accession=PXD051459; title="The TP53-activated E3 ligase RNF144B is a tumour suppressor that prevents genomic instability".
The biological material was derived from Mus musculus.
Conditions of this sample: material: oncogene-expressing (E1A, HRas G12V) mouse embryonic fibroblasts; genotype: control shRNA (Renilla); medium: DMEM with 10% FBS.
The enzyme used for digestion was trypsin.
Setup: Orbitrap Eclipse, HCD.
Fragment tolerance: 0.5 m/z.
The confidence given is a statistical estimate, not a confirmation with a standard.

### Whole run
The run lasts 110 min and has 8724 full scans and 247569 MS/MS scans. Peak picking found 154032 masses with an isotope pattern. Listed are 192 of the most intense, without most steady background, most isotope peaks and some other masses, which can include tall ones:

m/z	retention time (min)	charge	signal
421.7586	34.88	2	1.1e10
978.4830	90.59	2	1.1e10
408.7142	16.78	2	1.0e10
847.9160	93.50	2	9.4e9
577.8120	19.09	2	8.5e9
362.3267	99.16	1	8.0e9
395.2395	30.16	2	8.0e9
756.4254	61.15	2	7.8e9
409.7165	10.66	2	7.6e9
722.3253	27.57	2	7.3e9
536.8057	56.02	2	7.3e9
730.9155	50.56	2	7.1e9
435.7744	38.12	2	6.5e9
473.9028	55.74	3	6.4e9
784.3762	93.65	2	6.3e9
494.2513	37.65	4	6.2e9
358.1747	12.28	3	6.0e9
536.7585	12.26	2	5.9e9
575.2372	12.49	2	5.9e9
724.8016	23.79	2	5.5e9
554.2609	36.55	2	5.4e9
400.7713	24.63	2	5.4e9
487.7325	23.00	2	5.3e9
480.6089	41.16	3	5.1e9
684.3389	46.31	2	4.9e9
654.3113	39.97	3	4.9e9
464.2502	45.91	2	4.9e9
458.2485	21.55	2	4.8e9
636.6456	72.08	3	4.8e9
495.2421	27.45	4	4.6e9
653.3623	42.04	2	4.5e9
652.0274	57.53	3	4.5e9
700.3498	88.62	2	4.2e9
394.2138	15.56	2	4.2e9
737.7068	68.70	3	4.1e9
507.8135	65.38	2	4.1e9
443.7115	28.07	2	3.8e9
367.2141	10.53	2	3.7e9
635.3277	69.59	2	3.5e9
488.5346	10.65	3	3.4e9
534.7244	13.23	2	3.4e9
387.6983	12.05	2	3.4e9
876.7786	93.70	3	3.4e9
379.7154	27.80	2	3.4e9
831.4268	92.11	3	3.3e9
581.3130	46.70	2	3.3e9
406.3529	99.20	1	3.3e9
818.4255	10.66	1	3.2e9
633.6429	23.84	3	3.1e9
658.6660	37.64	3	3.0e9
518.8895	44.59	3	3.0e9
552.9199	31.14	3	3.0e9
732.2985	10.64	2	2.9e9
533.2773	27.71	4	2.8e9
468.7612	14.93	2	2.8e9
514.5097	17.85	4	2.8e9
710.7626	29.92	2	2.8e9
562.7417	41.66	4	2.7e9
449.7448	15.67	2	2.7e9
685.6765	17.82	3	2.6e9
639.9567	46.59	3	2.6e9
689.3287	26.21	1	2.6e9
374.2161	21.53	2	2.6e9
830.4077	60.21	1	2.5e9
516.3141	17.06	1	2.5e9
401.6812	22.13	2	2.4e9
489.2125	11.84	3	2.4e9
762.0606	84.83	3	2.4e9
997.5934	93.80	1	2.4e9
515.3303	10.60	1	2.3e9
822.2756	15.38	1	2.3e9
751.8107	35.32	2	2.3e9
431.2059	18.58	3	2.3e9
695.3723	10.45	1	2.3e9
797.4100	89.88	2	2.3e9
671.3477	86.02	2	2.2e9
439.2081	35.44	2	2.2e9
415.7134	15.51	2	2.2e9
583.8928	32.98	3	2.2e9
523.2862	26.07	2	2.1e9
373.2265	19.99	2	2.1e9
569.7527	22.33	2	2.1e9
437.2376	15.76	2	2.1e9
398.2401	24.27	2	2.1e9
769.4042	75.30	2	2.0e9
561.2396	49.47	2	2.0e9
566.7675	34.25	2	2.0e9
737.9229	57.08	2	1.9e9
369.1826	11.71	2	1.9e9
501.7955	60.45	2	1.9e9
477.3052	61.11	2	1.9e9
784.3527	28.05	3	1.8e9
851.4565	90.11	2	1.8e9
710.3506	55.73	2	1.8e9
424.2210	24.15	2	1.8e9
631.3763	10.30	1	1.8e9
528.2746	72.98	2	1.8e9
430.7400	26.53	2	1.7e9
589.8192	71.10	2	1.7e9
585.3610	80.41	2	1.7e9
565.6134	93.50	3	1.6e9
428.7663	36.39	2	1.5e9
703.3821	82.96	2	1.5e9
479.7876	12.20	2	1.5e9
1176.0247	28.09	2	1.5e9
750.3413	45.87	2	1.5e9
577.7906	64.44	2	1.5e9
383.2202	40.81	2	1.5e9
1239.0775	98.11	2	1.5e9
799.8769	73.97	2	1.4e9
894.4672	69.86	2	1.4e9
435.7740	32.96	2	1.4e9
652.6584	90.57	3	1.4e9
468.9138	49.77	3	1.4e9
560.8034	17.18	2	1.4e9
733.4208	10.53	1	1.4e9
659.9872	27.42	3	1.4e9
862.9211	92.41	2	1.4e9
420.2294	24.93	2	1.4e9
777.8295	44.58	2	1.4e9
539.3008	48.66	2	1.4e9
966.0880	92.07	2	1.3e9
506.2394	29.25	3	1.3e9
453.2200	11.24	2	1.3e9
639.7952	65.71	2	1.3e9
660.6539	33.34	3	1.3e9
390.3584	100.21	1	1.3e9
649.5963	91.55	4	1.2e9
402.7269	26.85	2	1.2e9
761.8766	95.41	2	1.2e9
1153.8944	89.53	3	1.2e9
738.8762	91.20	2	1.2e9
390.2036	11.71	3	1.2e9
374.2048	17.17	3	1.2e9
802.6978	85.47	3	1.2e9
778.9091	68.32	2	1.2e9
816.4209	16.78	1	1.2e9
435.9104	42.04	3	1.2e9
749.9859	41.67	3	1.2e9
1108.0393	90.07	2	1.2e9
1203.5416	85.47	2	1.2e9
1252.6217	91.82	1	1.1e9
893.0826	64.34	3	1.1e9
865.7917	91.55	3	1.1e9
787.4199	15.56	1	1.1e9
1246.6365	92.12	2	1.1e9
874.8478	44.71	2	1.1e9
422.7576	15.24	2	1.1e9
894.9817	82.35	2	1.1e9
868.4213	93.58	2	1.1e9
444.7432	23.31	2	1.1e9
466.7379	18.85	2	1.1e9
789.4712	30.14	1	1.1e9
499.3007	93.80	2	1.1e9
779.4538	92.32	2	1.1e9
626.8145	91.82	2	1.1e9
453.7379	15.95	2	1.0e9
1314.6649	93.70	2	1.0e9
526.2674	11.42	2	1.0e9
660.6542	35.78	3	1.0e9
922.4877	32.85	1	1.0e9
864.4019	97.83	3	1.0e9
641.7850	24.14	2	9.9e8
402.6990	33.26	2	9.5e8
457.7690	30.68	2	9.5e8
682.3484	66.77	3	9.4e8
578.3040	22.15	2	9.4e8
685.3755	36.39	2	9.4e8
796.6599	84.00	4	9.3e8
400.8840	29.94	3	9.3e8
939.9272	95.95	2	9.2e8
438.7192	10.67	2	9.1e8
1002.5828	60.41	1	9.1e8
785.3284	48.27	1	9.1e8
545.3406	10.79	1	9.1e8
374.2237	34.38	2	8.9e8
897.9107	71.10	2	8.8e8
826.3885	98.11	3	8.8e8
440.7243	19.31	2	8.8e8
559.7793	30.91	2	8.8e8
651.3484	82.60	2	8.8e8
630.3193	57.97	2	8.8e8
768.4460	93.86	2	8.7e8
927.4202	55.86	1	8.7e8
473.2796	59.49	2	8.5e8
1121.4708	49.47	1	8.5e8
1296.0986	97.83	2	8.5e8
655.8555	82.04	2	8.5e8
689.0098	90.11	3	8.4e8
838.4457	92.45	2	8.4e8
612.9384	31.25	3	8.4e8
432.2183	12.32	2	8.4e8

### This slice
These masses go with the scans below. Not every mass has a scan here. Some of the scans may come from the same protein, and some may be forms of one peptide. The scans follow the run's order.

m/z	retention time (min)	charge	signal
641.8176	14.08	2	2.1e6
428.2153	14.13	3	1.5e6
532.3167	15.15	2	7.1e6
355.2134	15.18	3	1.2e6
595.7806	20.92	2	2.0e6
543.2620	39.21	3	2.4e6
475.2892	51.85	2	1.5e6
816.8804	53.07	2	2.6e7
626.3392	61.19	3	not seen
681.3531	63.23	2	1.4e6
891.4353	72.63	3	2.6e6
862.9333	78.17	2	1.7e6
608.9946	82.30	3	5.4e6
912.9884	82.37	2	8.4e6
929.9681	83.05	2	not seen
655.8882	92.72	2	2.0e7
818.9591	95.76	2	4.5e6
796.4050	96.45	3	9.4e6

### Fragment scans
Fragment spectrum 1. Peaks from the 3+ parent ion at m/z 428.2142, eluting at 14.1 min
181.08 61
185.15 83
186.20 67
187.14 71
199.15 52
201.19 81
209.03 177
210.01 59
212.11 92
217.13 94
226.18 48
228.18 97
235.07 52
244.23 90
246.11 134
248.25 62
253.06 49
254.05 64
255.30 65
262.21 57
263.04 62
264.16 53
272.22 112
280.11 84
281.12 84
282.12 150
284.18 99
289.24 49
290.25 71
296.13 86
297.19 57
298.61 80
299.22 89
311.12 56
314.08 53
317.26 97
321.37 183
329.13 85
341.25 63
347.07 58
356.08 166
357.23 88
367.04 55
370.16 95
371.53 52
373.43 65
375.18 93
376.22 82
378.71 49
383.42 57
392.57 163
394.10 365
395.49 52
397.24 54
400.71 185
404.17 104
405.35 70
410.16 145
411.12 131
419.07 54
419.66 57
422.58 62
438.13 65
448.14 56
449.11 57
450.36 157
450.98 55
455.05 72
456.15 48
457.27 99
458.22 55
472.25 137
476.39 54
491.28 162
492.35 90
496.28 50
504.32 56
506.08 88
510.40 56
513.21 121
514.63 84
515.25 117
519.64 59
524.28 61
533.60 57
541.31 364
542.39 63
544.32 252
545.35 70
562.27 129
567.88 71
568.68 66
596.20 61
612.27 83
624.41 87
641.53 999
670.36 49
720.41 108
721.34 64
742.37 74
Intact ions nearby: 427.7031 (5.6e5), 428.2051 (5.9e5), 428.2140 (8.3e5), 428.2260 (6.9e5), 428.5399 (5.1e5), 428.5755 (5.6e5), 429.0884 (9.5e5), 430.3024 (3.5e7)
Hits:
#1 HAANFTPSGQPR	very strong, 99%
Fragment assignments:
y2: 272.22
y4: 457.27
y5: 544.32
y6: 641.53
y6^2+: 321.37
y7: 742.37
b2: 209.03
b3: 280.11
b4: 394.10
b5: 541.31
b7^2+: 370.16
b5 13C: 542.39
y5 13C: 545.35

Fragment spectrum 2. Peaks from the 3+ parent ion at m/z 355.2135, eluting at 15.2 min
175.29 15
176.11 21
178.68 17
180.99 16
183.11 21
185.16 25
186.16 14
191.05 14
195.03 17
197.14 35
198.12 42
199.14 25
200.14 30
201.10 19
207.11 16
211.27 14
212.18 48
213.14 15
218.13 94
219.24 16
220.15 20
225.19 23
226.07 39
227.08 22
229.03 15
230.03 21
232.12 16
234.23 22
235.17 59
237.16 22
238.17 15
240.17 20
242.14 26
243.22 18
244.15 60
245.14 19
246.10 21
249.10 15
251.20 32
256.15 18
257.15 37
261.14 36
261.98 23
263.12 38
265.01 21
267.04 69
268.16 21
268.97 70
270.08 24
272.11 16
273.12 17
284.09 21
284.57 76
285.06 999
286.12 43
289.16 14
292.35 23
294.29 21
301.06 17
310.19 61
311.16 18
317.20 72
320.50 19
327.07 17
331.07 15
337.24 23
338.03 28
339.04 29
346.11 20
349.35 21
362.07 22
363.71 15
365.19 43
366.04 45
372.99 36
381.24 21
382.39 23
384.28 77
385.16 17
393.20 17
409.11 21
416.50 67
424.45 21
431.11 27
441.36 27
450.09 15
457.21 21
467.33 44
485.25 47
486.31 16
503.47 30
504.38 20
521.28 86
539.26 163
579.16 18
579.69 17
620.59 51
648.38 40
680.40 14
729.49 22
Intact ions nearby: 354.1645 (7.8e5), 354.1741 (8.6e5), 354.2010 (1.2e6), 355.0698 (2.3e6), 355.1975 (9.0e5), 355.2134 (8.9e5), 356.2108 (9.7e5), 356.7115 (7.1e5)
Hits:
#1 RQVTYVVAK	very strong, 98%
Fragment assignments:
y2: 218.13
y3: 317.20
b2: 285.06
b3: 384.28
b4: 485.25
b5: 648.38
b3 13C: 385.16
b4 13C: 486.31

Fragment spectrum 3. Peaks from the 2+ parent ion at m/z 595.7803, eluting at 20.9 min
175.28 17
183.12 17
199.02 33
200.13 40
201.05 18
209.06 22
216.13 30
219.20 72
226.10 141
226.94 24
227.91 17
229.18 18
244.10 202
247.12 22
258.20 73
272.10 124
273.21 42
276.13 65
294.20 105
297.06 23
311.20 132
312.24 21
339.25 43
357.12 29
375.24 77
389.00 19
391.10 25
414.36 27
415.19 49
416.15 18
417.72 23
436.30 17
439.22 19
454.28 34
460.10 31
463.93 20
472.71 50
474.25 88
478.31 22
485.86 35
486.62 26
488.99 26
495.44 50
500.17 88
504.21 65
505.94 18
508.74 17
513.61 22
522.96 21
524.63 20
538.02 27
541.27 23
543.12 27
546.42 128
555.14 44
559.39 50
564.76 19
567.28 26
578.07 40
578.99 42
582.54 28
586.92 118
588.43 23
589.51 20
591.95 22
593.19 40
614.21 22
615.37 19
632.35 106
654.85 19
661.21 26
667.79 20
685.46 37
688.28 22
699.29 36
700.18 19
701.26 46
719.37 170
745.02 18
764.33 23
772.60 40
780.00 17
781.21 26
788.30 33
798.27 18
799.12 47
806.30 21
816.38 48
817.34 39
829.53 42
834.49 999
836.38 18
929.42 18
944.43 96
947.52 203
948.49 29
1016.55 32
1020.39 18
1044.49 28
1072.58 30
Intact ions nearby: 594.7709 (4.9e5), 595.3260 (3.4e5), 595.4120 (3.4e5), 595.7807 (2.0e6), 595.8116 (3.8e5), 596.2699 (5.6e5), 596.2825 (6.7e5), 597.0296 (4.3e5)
Hits:
#1 ENIN(+0.98)SQEVEK	very strong, 99%
Fragment assignments:
y2: 276.13
y3: 375.24
y4: 504.21
y5: 632.35
y6: 719.37
y7: 834.49
y8: 947.52
y8^2+: 474.25
b2: 244.10
b3: 357.12
b5: 559.39
y2-H2O: 258.20
b2-H2O: 226.10
b3-H2O: 339.25
b4-H2O: 454.28
b5-H2O: 541.27
a2: 216.13
p-H2O^2+: 586.92
y8 13C: 948.49

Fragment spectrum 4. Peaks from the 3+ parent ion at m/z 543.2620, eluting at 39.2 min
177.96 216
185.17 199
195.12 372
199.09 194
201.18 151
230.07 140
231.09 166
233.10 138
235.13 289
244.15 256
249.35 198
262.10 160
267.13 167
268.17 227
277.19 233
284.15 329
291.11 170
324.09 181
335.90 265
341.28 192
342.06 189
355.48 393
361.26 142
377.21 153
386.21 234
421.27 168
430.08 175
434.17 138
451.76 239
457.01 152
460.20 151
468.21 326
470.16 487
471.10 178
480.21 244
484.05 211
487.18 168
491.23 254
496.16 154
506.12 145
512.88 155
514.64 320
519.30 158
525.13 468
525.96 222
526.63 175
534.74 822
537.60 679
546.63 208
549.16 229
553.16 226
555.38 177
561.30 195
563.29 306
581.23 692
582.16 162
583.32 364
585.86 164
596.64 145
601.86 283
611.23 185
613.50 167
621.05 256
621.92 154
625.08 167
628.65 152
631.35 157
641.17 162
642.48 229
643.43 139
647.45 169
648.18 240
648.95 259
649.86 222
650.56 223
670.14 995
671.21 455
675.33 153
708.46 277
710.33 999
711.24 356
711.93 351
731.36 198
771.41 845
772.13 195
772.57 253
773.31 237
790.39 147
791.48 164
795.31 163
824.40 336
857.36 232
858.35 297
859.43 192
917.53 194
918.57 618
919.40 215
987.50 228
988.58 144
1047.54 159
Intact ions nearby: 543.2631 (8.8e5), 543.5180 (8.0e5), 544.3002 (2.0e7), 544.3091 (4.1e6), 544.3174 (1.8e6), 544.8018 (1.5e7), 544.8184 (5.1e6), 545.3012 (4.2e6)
Hits:
#1 GHN(+0.98)GTIEFTSLDAHK	strong, 95%
Fragment assignments:
y2: 284.15
y4: 470.16
y5: 583.32
y7: 771.41
y7^2+: 386.21
y8: 918.57
y9: 1047.54
y11^2+: 631.35
b2: 195.12
b5: 468.21
b6: 581.23
b6^2+: 291.11
b7: 710.33
b7^2+: 355.48
b8: 857.36
y2-NH3: 267.13
b6-H2O: 563.29
p-H2O^3+: 537.60
y4 13C: 471.10
b6 13C: 582.16
b7 13C: 711.24
y8 13C: 919.40

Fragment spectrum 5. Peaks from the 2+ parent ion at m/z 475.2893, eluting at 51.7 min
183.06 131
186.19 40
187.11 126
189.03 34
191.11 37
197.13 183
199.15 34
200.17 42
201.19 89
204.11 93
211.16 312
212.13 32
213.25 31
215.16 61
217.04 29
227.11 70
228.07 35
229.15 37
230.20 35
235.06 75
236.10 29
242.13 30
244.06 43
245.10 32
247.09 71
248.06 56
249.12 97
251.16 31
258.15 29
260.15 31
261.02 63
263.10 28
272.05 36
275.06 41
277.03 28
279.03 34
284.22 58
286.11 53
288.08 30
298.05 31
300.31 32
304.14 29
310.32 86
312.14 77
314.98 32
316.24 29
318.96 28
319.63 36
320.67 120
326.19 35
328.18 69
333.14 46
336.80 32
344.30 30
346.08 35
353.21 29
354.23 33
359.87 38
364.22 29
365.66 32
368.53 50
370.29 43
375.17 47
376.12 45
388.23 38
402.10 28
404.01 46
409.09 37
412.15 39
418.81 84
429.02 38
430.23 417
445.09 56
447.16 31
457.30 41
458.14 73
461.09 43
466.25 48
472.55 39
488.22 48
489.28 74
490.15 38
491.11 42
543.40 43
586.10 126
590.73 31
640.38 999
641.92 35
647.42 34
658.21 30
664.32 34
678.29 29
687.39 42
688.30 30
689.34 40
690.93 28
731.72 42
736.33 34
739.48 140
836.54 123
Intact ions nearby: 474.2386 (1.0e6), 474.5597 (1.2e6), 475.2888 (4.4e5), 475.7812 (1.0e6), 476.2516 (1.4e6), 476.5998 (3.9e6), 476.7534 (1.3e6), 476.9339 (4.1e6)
Hits:
#1 LPVPLPEGK	very strong, 99%
Fragment assignments:
y2: 204.11
y3: 333.14
y4: 430.23
y5: 543.40
y6: 640.38
y6^2+: 320.67
y7: 739.48
y8: 836.54
y8^2+: 418.81
b2: 211.16
b3: 310.32
y2-H2O: 186.19
y2-NH3: 187.11
a2: 183.06

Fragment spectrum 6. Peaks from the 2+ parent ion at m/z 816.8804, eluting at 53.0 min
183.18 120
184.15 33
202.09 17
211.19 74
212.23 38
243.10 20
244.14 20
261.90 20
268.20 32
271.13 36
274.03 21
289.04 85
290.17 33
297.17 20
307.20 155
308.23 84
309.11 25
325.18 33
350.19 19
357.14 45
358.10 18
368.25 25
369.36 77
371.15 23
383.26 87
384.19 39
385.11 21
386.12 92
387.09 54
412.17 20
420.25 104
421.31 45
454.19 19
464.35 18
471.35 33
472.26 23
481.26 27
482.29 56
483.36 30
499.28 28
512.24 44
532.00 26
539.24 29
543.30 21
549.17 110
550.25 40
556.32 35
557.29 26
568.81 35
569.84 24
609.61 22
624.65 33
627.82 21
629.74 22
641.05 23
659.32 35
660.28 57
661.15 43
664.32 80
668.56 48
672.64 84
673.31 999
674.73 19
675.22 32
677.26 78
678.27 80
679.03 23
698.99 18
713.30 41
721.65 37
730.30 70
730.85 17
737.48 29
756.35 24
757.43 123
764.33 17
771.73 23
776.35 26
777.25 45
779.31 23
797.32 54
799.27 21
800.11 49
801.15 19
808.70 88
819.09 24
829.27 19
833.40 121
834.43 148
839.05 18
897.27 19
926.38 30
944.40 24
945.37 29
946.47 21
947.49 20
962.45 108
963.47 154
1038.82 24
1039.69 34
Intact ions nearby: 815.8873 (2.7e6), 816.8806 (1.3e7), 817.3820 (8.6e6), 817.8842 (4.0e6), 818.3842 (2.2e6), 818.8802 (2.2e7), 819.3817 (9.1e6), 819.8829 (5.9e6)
Hits:
#1 SSNPLGDEGVQELC(+57.02)K	very strong, 99%
Fragment assignments:
y2: 307.20
y3: 420.25
y4: 549.17
y5: 677.26
y6: 776.35
y7: 833.40
y8: 962.45
y12^2+: 673.31
b3: 289.04
b4: 386.12
b5: 499.28
b6: 556.32
y5-H2O: 659.32
y5-NH3: 660.28
y8-H2O: 944.40
y8-NH3: 945.37
b3-H2O: 271.13
b5-H2O: 481.26
b5-NH3: 482.29
y4 13C: 550.25
y8-NH3 13C: 946.47

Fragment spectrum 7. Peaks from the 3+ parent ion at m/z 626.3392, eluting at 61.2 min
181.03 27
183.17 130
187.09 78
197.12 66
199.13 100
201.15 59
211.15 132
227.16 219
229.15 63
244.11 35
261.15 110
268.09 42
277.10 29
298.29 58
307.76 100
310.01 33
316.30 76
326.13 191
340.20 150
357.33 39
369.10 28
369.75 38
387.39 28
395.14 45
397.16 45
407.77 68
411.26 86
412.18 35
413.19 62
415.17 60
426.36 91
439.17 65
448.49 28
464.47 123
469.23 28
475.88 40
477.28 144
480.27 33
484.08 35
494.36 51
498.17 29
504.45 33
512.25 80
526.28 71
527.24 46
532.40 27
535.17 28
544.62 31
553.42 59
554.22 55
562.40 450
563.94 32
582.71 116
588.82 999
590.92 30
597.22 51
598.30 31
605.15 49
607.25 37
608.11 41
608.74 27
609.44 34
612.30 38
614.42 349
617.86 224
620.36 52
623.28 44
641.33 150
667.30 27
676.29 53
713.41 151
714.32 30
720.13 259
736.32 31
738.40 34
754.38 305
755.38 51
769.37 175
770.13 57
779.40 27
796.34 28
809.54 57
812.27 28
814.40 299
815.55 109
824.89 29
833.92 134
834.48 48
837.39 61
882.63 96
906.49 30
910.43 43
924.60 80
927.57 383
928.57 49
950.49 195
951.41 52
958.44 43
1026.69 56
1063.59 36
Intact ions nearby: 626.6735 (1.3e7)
Hits:
#1 LPEVSVEPVLTVHSENK	very strong, 99%
Fragment assignments:
y2: 261.15
y4: 477.28
y5: 614.42
y5^2+: 307.76
y6: 713.41
y7: 814.40
y8: 927.57
y8^2+: 464.47
y10^2+: 562.40
y13^2+: 720.13
y14^2+: 769.37
y15^2+: 833.92
y16^2+: 882.63
y16^3+: 588.82
b2: 211.15
b3: 340.20
b4: 439.17
b5: 526.28
b7: 754.38
b8^2+: 426.36
b9: 950.49
b10: 1063.59
y2-NH3: 244.11
y11-H2O^2+: 617.86
a2: 183.17
a4: 411.26
b11^2+ or y16-H2O^3+: 582.71
y6 13C: 714.32
b7 13C: 755.38
y7 13C: 815.55
y8 13C: 928.57
b9 13C: 951.41

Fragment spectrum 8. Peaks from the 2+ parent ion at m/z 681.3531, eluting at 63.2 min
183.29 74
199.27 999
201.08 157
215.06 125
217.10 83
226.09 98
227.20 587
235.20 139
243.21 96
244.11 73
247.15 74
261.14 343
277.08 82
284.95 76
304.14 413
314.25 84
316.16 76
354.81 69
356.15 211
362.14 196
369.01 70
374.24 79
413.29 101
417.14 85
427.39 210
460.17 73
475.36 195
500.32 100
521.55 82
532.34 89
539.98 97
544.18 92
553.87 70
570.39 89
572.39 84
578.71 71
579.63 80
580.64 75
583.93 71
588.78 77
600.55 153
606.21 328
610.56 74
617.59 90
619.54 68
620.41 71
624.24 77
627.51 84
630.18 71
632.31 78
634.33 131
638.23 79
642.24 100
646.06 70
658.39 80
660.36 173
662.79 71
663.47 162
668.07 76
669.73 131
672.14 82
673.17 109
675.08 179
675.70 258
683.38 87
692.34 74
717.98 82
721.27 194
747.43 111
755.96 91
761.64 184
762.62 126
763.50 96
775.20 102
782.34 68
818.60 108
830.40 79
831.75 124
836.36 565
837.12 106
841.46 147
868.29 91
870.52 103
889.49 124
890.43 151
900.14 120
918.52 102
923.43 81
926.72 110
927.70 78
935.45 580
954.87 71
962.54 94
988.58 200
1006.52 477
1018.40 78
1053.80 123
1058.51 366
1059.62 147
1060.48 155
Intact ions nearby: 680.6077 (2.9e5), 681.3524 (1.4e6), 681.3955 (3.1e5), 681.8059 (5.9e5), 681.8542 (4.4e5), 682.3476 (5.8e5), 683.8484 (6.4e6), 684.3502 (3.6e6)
Hits:
#1 LIEAVDN(+0.98)MLTNK	very strong, 98%
Fragment assignments:
y2: 261.14
y3: 362.14
y4: 475.36
y5: 606.21
y6: 721.27
y7: 836.36
y8: 935.45
y9: 1006.52
b2: 227.20
b3: 356.15
b4: 427.39
y2-H2O: 243.21
a2: 199.27

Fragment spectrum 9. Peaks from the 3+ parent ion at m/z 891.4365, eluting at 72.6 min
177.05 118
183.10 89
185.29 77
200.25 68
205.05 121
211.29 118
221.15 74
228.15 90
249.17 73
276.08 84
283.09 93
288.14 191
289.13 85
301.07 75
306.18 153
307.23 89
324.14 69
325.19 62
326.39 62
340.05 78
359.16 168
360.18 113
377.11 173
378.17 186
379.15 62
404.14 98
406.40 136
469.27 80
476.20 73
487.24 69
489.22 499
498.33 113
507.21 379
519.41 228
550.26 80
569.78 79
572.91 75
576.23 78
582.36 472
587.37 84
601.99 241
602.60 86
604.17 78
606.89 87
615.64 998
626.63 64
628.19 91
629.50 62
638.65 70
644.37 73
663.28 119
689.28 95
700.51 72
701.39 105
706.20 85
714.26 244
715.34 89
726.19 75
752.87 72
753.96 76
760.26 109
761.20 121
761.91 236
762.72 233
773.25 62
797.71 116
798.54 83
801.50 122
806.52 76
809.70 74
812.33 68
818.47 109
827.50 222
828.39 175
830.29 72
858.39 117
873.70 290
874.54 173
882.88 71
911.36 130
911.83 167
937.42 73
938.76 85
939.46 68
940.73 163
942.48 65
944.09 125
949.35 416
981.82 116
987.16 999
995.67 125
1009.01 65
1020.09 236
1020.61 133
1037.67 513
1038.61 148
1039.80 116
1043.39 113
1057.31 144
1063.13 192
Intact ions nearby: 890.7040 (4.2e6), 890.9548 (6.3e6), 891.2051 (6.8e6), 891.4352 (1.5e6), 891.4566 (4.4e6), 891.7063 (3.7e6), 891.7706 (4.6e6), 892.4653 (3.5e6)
Hits:
#1 FTQVDDNKEEEGENPLLVPLEEK	very strong, 99%
Fragment assignments:
y2: 276.08
y5: 615.64
y6: 714.26
y7: 827.50
y8: 940.73
y9: 1037.67
b2: 249.17
b3: 377.11
b4: 476.20
b6: 706.20
b14^2+: 818.47
b3-H2O: 359.16
a2: 221.15
y9-NH3 or b18-H2O^2+: 1020.61
y6 13C: 715.34
y9 13C: 1038.61

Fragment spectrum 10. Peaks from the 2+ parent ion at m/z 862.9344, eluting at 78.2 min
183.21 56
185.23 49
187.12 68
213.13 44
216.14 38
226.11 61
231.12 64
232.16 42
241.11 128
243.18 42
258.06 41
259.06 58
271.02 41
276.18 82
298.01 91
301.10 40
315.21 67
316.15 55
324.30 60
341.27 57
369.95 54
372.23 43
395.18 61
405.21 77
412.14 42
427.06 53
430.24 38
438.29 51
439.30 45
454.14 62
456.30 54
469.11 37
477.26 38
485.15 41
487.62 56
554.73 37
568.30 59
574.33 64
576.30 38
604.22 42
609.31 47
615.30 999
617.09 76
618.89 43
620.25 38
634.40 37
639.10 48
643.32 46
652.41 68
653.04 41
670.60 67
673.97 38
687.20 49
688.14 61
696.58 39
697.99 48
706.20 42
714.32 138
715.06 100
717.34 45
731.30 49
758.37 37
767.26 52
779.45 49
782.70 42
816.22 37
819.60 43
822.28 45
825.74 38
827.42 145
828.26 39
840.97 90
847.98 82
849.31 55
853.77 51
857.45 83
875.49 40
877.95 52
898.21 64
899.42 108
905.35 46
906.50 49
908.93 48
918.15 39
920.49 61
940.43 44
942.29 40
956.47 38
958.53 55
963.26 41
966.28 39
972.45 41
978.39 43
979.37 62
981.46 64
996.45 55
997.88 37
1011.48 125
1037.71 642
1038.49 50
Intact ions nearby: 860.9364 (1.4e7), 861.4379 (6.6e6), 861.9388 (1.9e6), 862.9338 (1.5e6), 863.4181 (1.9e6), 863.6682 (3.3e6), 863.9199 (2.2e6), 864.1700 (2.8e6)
Compared with scan 9, this peptide measures about 947.43 Da lighter. The peaks in common include that scan's y2, y5, y6, y7 and y9.
Hits:
#1 EEEGENPLLVPLEEK	very strong, 99%
Fragment assignments:
y2: 276.18
y3: 405.21
y5: 615.30
y6: 714.32
y7: 827.42
y9: 1037.71
b5: 574.33
b9: 1011.48
b2-H2O: 241.11
b4-H2O: 427.06
b7-H2O: 767.26
a2: 231.12
y7 13C: 828.26

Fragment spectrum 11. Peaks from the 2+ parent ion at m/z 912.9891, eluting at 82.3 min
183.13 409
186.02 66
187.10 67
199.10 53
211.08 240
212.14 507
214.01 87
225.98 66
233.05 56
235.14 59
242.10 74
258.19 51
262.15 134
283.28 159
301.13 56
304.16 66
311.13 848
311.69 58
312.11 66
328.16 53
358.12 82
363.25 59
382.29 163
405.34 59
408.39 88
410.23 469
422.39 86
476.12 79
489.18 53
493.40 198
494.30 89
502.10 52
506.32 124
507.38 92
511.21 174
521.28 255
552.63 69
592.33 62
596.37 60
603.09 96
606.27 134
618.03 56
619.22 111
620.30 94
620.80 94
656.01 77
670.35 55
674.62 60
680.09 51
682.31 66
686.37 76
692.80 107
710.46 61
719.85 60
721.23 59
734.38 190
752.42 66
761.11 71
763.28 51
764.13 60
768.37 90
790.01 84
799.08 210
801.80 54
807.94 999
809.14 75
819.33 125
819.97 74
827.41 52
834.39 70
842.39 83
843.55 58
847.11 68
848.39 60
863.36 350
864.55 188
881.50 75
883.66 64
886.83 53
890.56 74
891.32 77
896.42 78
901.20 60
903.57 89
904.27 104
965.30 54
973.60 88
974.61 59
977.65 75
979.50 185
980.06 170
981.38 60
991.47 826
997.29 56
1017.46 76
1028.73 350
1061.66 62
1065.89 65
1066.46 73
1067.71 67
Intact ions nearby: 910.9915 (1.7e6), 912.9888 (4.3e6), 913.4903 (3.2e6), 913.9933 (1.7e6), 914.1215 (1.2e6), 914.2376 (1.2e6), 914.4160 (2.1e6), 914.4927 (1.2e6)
Hits:
#1 PLPNVVTLQEDITTER	very strong, 99%
Fragment assignments:
y2: 304.16
y4: 506.32
y5: 619.22
y6: 734.38
y7: 863.36
y8: 991.47
y14^2+: 807.94
b2: 211.08
b5: 521.28
b8: 834.39
y4-NH3: 489.18
y14-H2O^2+: 799.08
a2: 183.13
a6: 592.33
p-H2O^2+: 904.27

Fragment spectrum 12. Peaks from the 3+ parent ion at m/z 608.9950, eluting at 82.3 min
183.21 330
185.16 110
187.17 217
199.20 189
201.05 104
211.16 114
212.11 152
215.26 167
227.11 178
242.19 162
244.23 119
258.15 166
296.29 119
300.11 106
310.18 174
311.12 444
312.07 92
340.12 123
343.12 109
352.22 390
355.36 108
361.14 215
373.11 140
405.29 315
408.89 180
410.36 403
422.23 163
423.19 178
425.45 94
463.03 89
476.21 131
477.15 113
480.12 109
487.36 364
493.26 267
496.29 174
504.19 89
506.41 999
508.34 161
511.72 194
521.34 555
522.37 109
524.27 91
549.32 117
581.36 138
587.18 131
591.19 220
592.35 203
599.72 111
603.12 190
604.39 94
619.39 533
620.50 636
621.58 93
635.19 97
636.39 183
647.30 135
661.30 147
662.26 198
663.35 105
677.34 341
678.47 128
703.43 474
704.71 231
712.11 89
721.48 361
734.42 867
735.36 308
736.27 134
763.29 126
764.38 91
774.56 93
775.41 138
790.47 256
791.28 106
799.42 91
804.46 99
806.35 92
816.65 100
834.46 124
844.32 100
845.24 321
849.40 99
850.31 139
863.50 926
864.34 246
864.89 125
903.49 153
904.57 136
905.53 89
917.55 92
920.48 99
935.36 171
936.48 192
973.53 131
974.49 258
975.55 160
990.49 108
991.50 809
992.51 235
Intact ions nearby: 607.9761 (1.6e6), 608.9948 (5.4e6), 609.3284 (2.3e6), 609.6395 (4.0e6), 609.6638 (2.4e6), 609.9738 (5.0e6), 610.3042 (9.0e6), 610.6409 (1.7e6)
Same neutral mass as scan 11, in a different charge state and at about the same time. Recurring here: that scan's b2, b5, y4, y5, y6, y7 and y8.
Hits:
#1 PLPNVVTLQEDITTER	very strong, 99%
Fragment assignments:
y3: 405.29
y4: 506.41
y5: 619.39
y6: 734.42
y7: 863.50
y8: 991.50
y8^2+: 496.29
b2: 211.16
b4: 422.23
b5: 521.34
b6: 620.50
b7: 721.48
b7-H2O: 703.43
a2: 183.21
b5 13C: 522.37
b6 13C: 621.58
y6 13C: 735.36
y7 13C: 864.34
y8 13C: 992.51

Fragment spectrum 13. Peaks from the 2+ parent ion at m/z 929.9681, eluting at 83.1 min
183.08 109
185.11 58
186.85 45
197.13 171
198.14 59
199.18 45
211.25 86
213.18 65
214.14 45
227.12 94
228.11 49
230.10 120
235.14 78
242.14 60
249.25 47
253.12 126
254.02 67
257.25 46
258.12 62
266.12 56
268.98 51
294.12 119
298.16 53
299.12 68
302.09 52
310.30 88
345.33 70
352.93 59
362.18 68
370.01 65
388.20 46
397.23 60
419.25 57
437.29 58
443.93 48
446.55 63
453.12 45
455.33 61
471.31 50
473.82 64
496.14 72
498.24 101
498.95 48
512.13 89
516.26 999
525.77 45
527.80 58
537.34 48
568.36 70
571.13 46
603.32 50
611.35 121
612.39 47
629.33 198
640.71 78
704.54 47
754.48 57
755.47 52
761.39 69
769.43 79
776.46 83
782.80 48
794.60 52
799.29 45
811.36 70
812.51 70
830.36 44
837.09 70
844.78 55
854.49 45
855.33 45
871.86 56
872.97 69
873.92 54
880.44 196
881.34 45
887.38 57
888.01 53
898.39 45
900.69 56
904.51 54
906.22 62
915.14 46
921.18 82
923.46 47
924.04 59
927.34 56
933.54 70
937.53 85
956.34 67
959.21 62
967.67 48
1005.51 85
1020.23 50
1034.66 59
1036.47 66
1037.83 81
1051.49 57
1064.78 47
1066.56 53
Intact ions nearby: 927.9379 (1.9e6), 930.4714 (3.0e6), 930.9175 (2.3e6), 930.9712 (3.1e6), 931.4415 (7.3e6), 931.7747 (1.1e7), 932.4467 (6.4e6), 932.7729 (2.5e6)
Hits:
#1 VPIWDQDTQFLPGSQK	very strong, 99%
Fragment assignments:
y3: 362.18
y4: 419.25
y5: 516.26
y6: 629.33
y7: 776.46
y8: 904.51
y9: 1005.51
y15^2+: 880.44
b2: 197.13
b3: 310.30
b5: 611.35
b7: 854.49
y2-NH3: 258.12
y5-H2O: 498.24
b8-H2O: 937.53
b9-NH3: 1066.56
p-H2O^2+: 921.18

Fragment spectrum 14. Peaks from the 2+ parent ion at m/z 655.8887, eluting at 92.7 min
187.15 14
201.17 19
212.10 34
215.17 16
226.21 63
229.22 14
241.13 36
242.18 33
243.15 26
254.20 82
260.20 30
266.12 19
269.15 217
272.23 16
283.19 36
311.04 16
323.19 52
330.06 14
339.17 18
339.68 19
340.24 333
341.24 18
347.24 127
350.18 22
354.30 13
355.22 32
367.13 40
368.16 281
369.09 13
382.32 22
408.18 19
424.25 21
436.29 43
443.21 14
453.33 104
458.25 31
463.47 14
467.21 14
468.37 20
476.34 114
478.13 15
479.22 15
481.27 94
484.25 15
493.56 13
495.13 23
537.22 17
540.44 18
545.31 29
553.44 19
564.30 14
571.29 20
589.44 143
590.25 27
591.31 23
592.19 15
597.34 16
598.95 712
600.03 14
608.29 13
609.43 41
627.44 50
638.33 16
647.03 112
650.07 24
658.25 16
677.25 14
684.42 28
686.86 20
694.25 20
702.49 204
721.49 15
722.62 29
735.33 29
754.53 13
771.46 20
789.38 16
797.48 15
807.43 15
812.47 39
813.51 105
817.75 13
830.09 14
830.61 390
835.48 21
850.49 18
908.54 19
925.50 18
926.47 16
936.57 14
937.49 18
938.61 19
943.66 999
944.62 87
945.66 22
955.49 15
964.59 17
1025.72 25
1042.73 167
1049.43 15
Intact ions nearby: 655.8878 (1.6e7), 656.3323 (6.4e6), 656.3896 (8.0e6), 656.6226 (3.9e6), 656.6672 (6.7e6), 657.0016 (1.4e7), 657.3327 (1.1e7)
Hits:
#1 GGPGVLQLLESLK	very strong, 99%
Fragment assignments:
y2: 260.20
y3: 347.24
y4: 476.34
y5: 589.44
y6: 702.49
y7: 830.61
y8: 943.66
y9: 1042.73
y11^2+: 598.95
y12^2+: 627.44
b3: 212.10
b4: 269.15
b5: 368.16
b6: 481.27
b7: 609.43
b8: 722.62
b9: 835.48
y4-H2O: 458.25
y6-H2O: 684.42
y7-H2O: 812.47
y7-NH3: 813.51
y9-NH3: 1025.72
b5-H2O: 350.18
a4: 241.13
a5: 340.24
a6: 453.33
p-H2O^2+: 647.03
b5 13C: 369.09
y5 13C: 590.25
y8 13C: 944.62

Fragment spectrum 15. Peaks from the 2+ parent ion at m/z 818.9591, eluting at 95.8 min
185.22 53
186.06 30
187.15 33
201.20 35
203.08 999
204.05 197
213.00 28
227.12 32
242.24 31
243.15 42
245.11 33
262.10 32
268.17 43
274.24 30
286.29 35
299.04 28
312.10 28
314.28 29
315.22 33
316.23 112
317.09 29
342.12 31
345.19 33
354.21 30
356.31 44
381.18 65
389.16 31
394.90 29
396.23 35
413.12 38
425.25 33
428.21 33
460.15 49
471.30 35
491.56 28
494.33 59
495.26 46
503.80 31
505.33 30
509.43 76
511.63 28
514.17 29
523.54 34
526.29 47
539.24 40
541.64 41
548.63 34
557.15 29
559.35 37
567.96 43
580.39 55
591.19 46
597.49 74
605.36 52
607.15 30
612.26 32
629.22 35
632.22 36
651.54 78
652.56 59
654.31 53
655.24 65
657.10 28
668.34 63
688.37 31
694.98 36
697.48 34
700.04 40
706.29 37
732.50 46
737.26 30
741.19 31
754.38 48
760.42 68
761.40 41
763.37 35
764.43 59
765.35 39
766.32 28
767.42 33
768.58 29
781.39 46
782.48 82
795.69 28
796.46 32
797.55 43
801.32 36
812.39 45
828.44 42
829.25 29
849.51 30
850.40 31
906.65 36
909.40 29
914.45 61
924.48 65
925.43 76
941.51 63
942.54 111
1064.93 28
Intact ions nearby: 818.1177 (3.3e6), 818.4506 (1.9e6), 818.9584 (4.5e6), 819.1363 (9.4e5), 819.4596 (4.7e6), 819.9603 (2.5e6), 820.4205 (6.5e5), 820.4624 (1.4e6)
Hits:
#1 LGNAGIAALC(+57.02)PGLLLPS	very strong, 99%
Fragment assignments:
y2: 203.08
y3: 316.23
b4: 356.31
b6: 526.29
b8: 668.34
b9: 781.39
b10: 941.51
b3-NH3: 268.17
b5-NH3: 396.23
b7-NH3: 580.39
b9-NH3: 764.43
b10-NH3: 924.48

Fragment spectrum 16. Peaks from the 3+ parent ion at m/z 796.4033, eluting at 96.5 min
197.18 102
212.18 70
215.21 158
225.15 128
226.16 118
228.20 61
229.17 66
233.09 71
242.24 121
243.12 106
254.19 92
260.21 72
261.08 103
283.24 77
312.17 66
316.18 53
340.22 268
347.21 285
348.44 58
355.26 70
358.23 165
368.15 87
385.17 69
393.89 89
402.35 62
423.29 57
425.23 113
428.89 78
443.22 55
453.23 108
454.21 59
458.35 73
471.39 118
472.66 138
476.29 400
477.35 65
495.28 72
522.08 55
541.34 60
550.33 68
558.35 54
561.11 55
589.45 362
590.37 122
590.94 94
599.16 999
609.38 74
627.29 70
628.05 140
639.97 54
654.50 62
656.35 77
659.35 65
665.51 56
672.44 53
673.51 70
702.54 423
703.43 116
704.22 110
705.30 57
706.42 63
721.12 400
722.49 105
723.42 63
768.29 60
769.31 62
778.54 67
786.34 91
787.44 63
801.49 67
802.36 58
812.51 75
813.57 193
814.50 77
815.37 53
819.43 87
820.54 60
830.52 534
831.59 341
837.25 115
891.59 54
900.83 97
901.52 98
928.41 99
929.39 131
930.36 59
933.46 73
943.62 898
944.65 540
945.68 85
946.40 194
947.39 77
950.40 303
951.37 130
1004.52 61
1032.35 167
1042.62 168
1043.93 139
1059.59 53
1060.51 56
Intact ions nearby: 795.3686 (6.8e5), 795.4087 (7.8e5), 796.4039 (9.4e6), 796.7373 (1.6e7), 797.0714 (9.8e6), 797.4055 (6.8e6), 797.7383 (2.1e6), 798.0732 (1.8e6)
Against scan 14, this peptide measures about 1076.43 Da heavier. The peaks in common include scan 14's y3, y4, y5, y6, y7, y8, y9 and y11^2+.
Hits:
#1 ELDLSNNC(+57.02)MGGPGVLQLLESLK	very strong, 99%
Fragment assignments:
y2: 260.21
y3: 347.21
y4: 476.29
y5: 589.45
y6: 702.54
y7: 830.52
y8: 943.62
y9: 1042.62
y11^2+: 599.16
y15^2+: 801.49
b3: 358.23
b4: 471.39
b5: 558.35
b6: 672.44
b7: 786.34
b8: 946.40
y2-H2O: 242.24
y7-H2O: 812.51
b2-H2O: 225.15
b3-H2O: 340.22
b4-H2O: 453.23
b8-H2O: 928.41
b8-NH3: 929.39
a2: 215.21
y4 13C: 477.35
y5 13C: 590.37
y6 13C: 703.43
y7 13C: 831.59
b8-NH3 13C: 930.36
y8 13C: 944.65
b8 13C: 947.39

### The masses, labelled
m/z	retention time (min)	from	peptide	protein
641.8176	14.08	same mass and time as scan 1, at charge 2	HAANFTPSGQPR	Wdr74
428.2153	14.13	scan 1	HAANFTPSGQPR	Wdr74
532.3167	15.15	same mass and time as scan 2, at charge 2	RQVTYVVAK	Ftsj3
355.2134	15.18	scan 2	RQVTYVVAK	Ftsj3
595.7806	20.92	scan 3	ENIN(+0.98)SQEVEK	Pnn
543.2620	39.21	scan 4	GHN(+0.98)GTIEFTSLDAHK	Vrk2
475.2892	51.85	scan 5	LPVPLPEGK	Vrk2
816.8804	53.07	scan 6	SSNPLGDEGVQELC(+57.02)K	Rnh1
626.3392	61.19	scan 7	LPEVSVEPVLTVHSENK	Pnn
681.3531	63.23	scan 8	LIEAVDN(+0.98)MLTNK	Ehd4
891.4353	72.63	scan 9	FTQVDDNKEEEGENPLLVPLEEK	Ftsj3
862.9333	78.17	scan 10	EEEGENPLLVPLEEK	Ftsj3
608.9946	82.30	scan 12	PLPNVVTLQEDITTER	Ftsj3
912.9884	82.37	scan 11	PLPNVVTLQEDITTER	Ftsj3
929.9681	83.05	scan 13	VPIWDQDTQFLPGSQK	Wdr74
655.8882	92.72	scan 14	GGPGVLQLLESLK	Rnh1
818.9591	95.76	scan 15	LGNAGIAALC(+57.02)PGLLLPS	Rnh1
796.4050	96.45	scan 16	ELDLSNNC(+57.02)MGGPGVLQLLESLK	Rnh1

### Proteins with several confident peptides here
- Scans 1 and 13: 2 peptides of WD repeat-containing protein 74 (Wdr74, Q8VCG3). These scans cover residues 29-40 and 182-197 of its 384 residues.
- Scans 2, 9, 10, 11 and 12: 4 peptides of pre-rRNA 2'-O-ribose RNA methyltransferase FTSJ3 (Ftsj3, Q9DBE9). These scans cover residues 82-97, 492-514 and 787-795 of its 838 residues.
- Scans 3 and 7: 2 peptides of Pinin (Pnn, O35691). These scans cover residues 446-455 and 545-561 of its 725 residues.
- Scans 4 and 5: 2 peptides of Serine/threonine-protein kinase VRK2 (Vrk2, Q8BN21). These scans cover residues 11-19 and 209-223 of its 503 residues.
- Scans 6, 14, 15 and 16: 4 peptides of Ribonuclease inhibitor (Rnh1, Q91VI7). These scans cover residues 234-250, 344-358 and 397-418 of its 456 residues.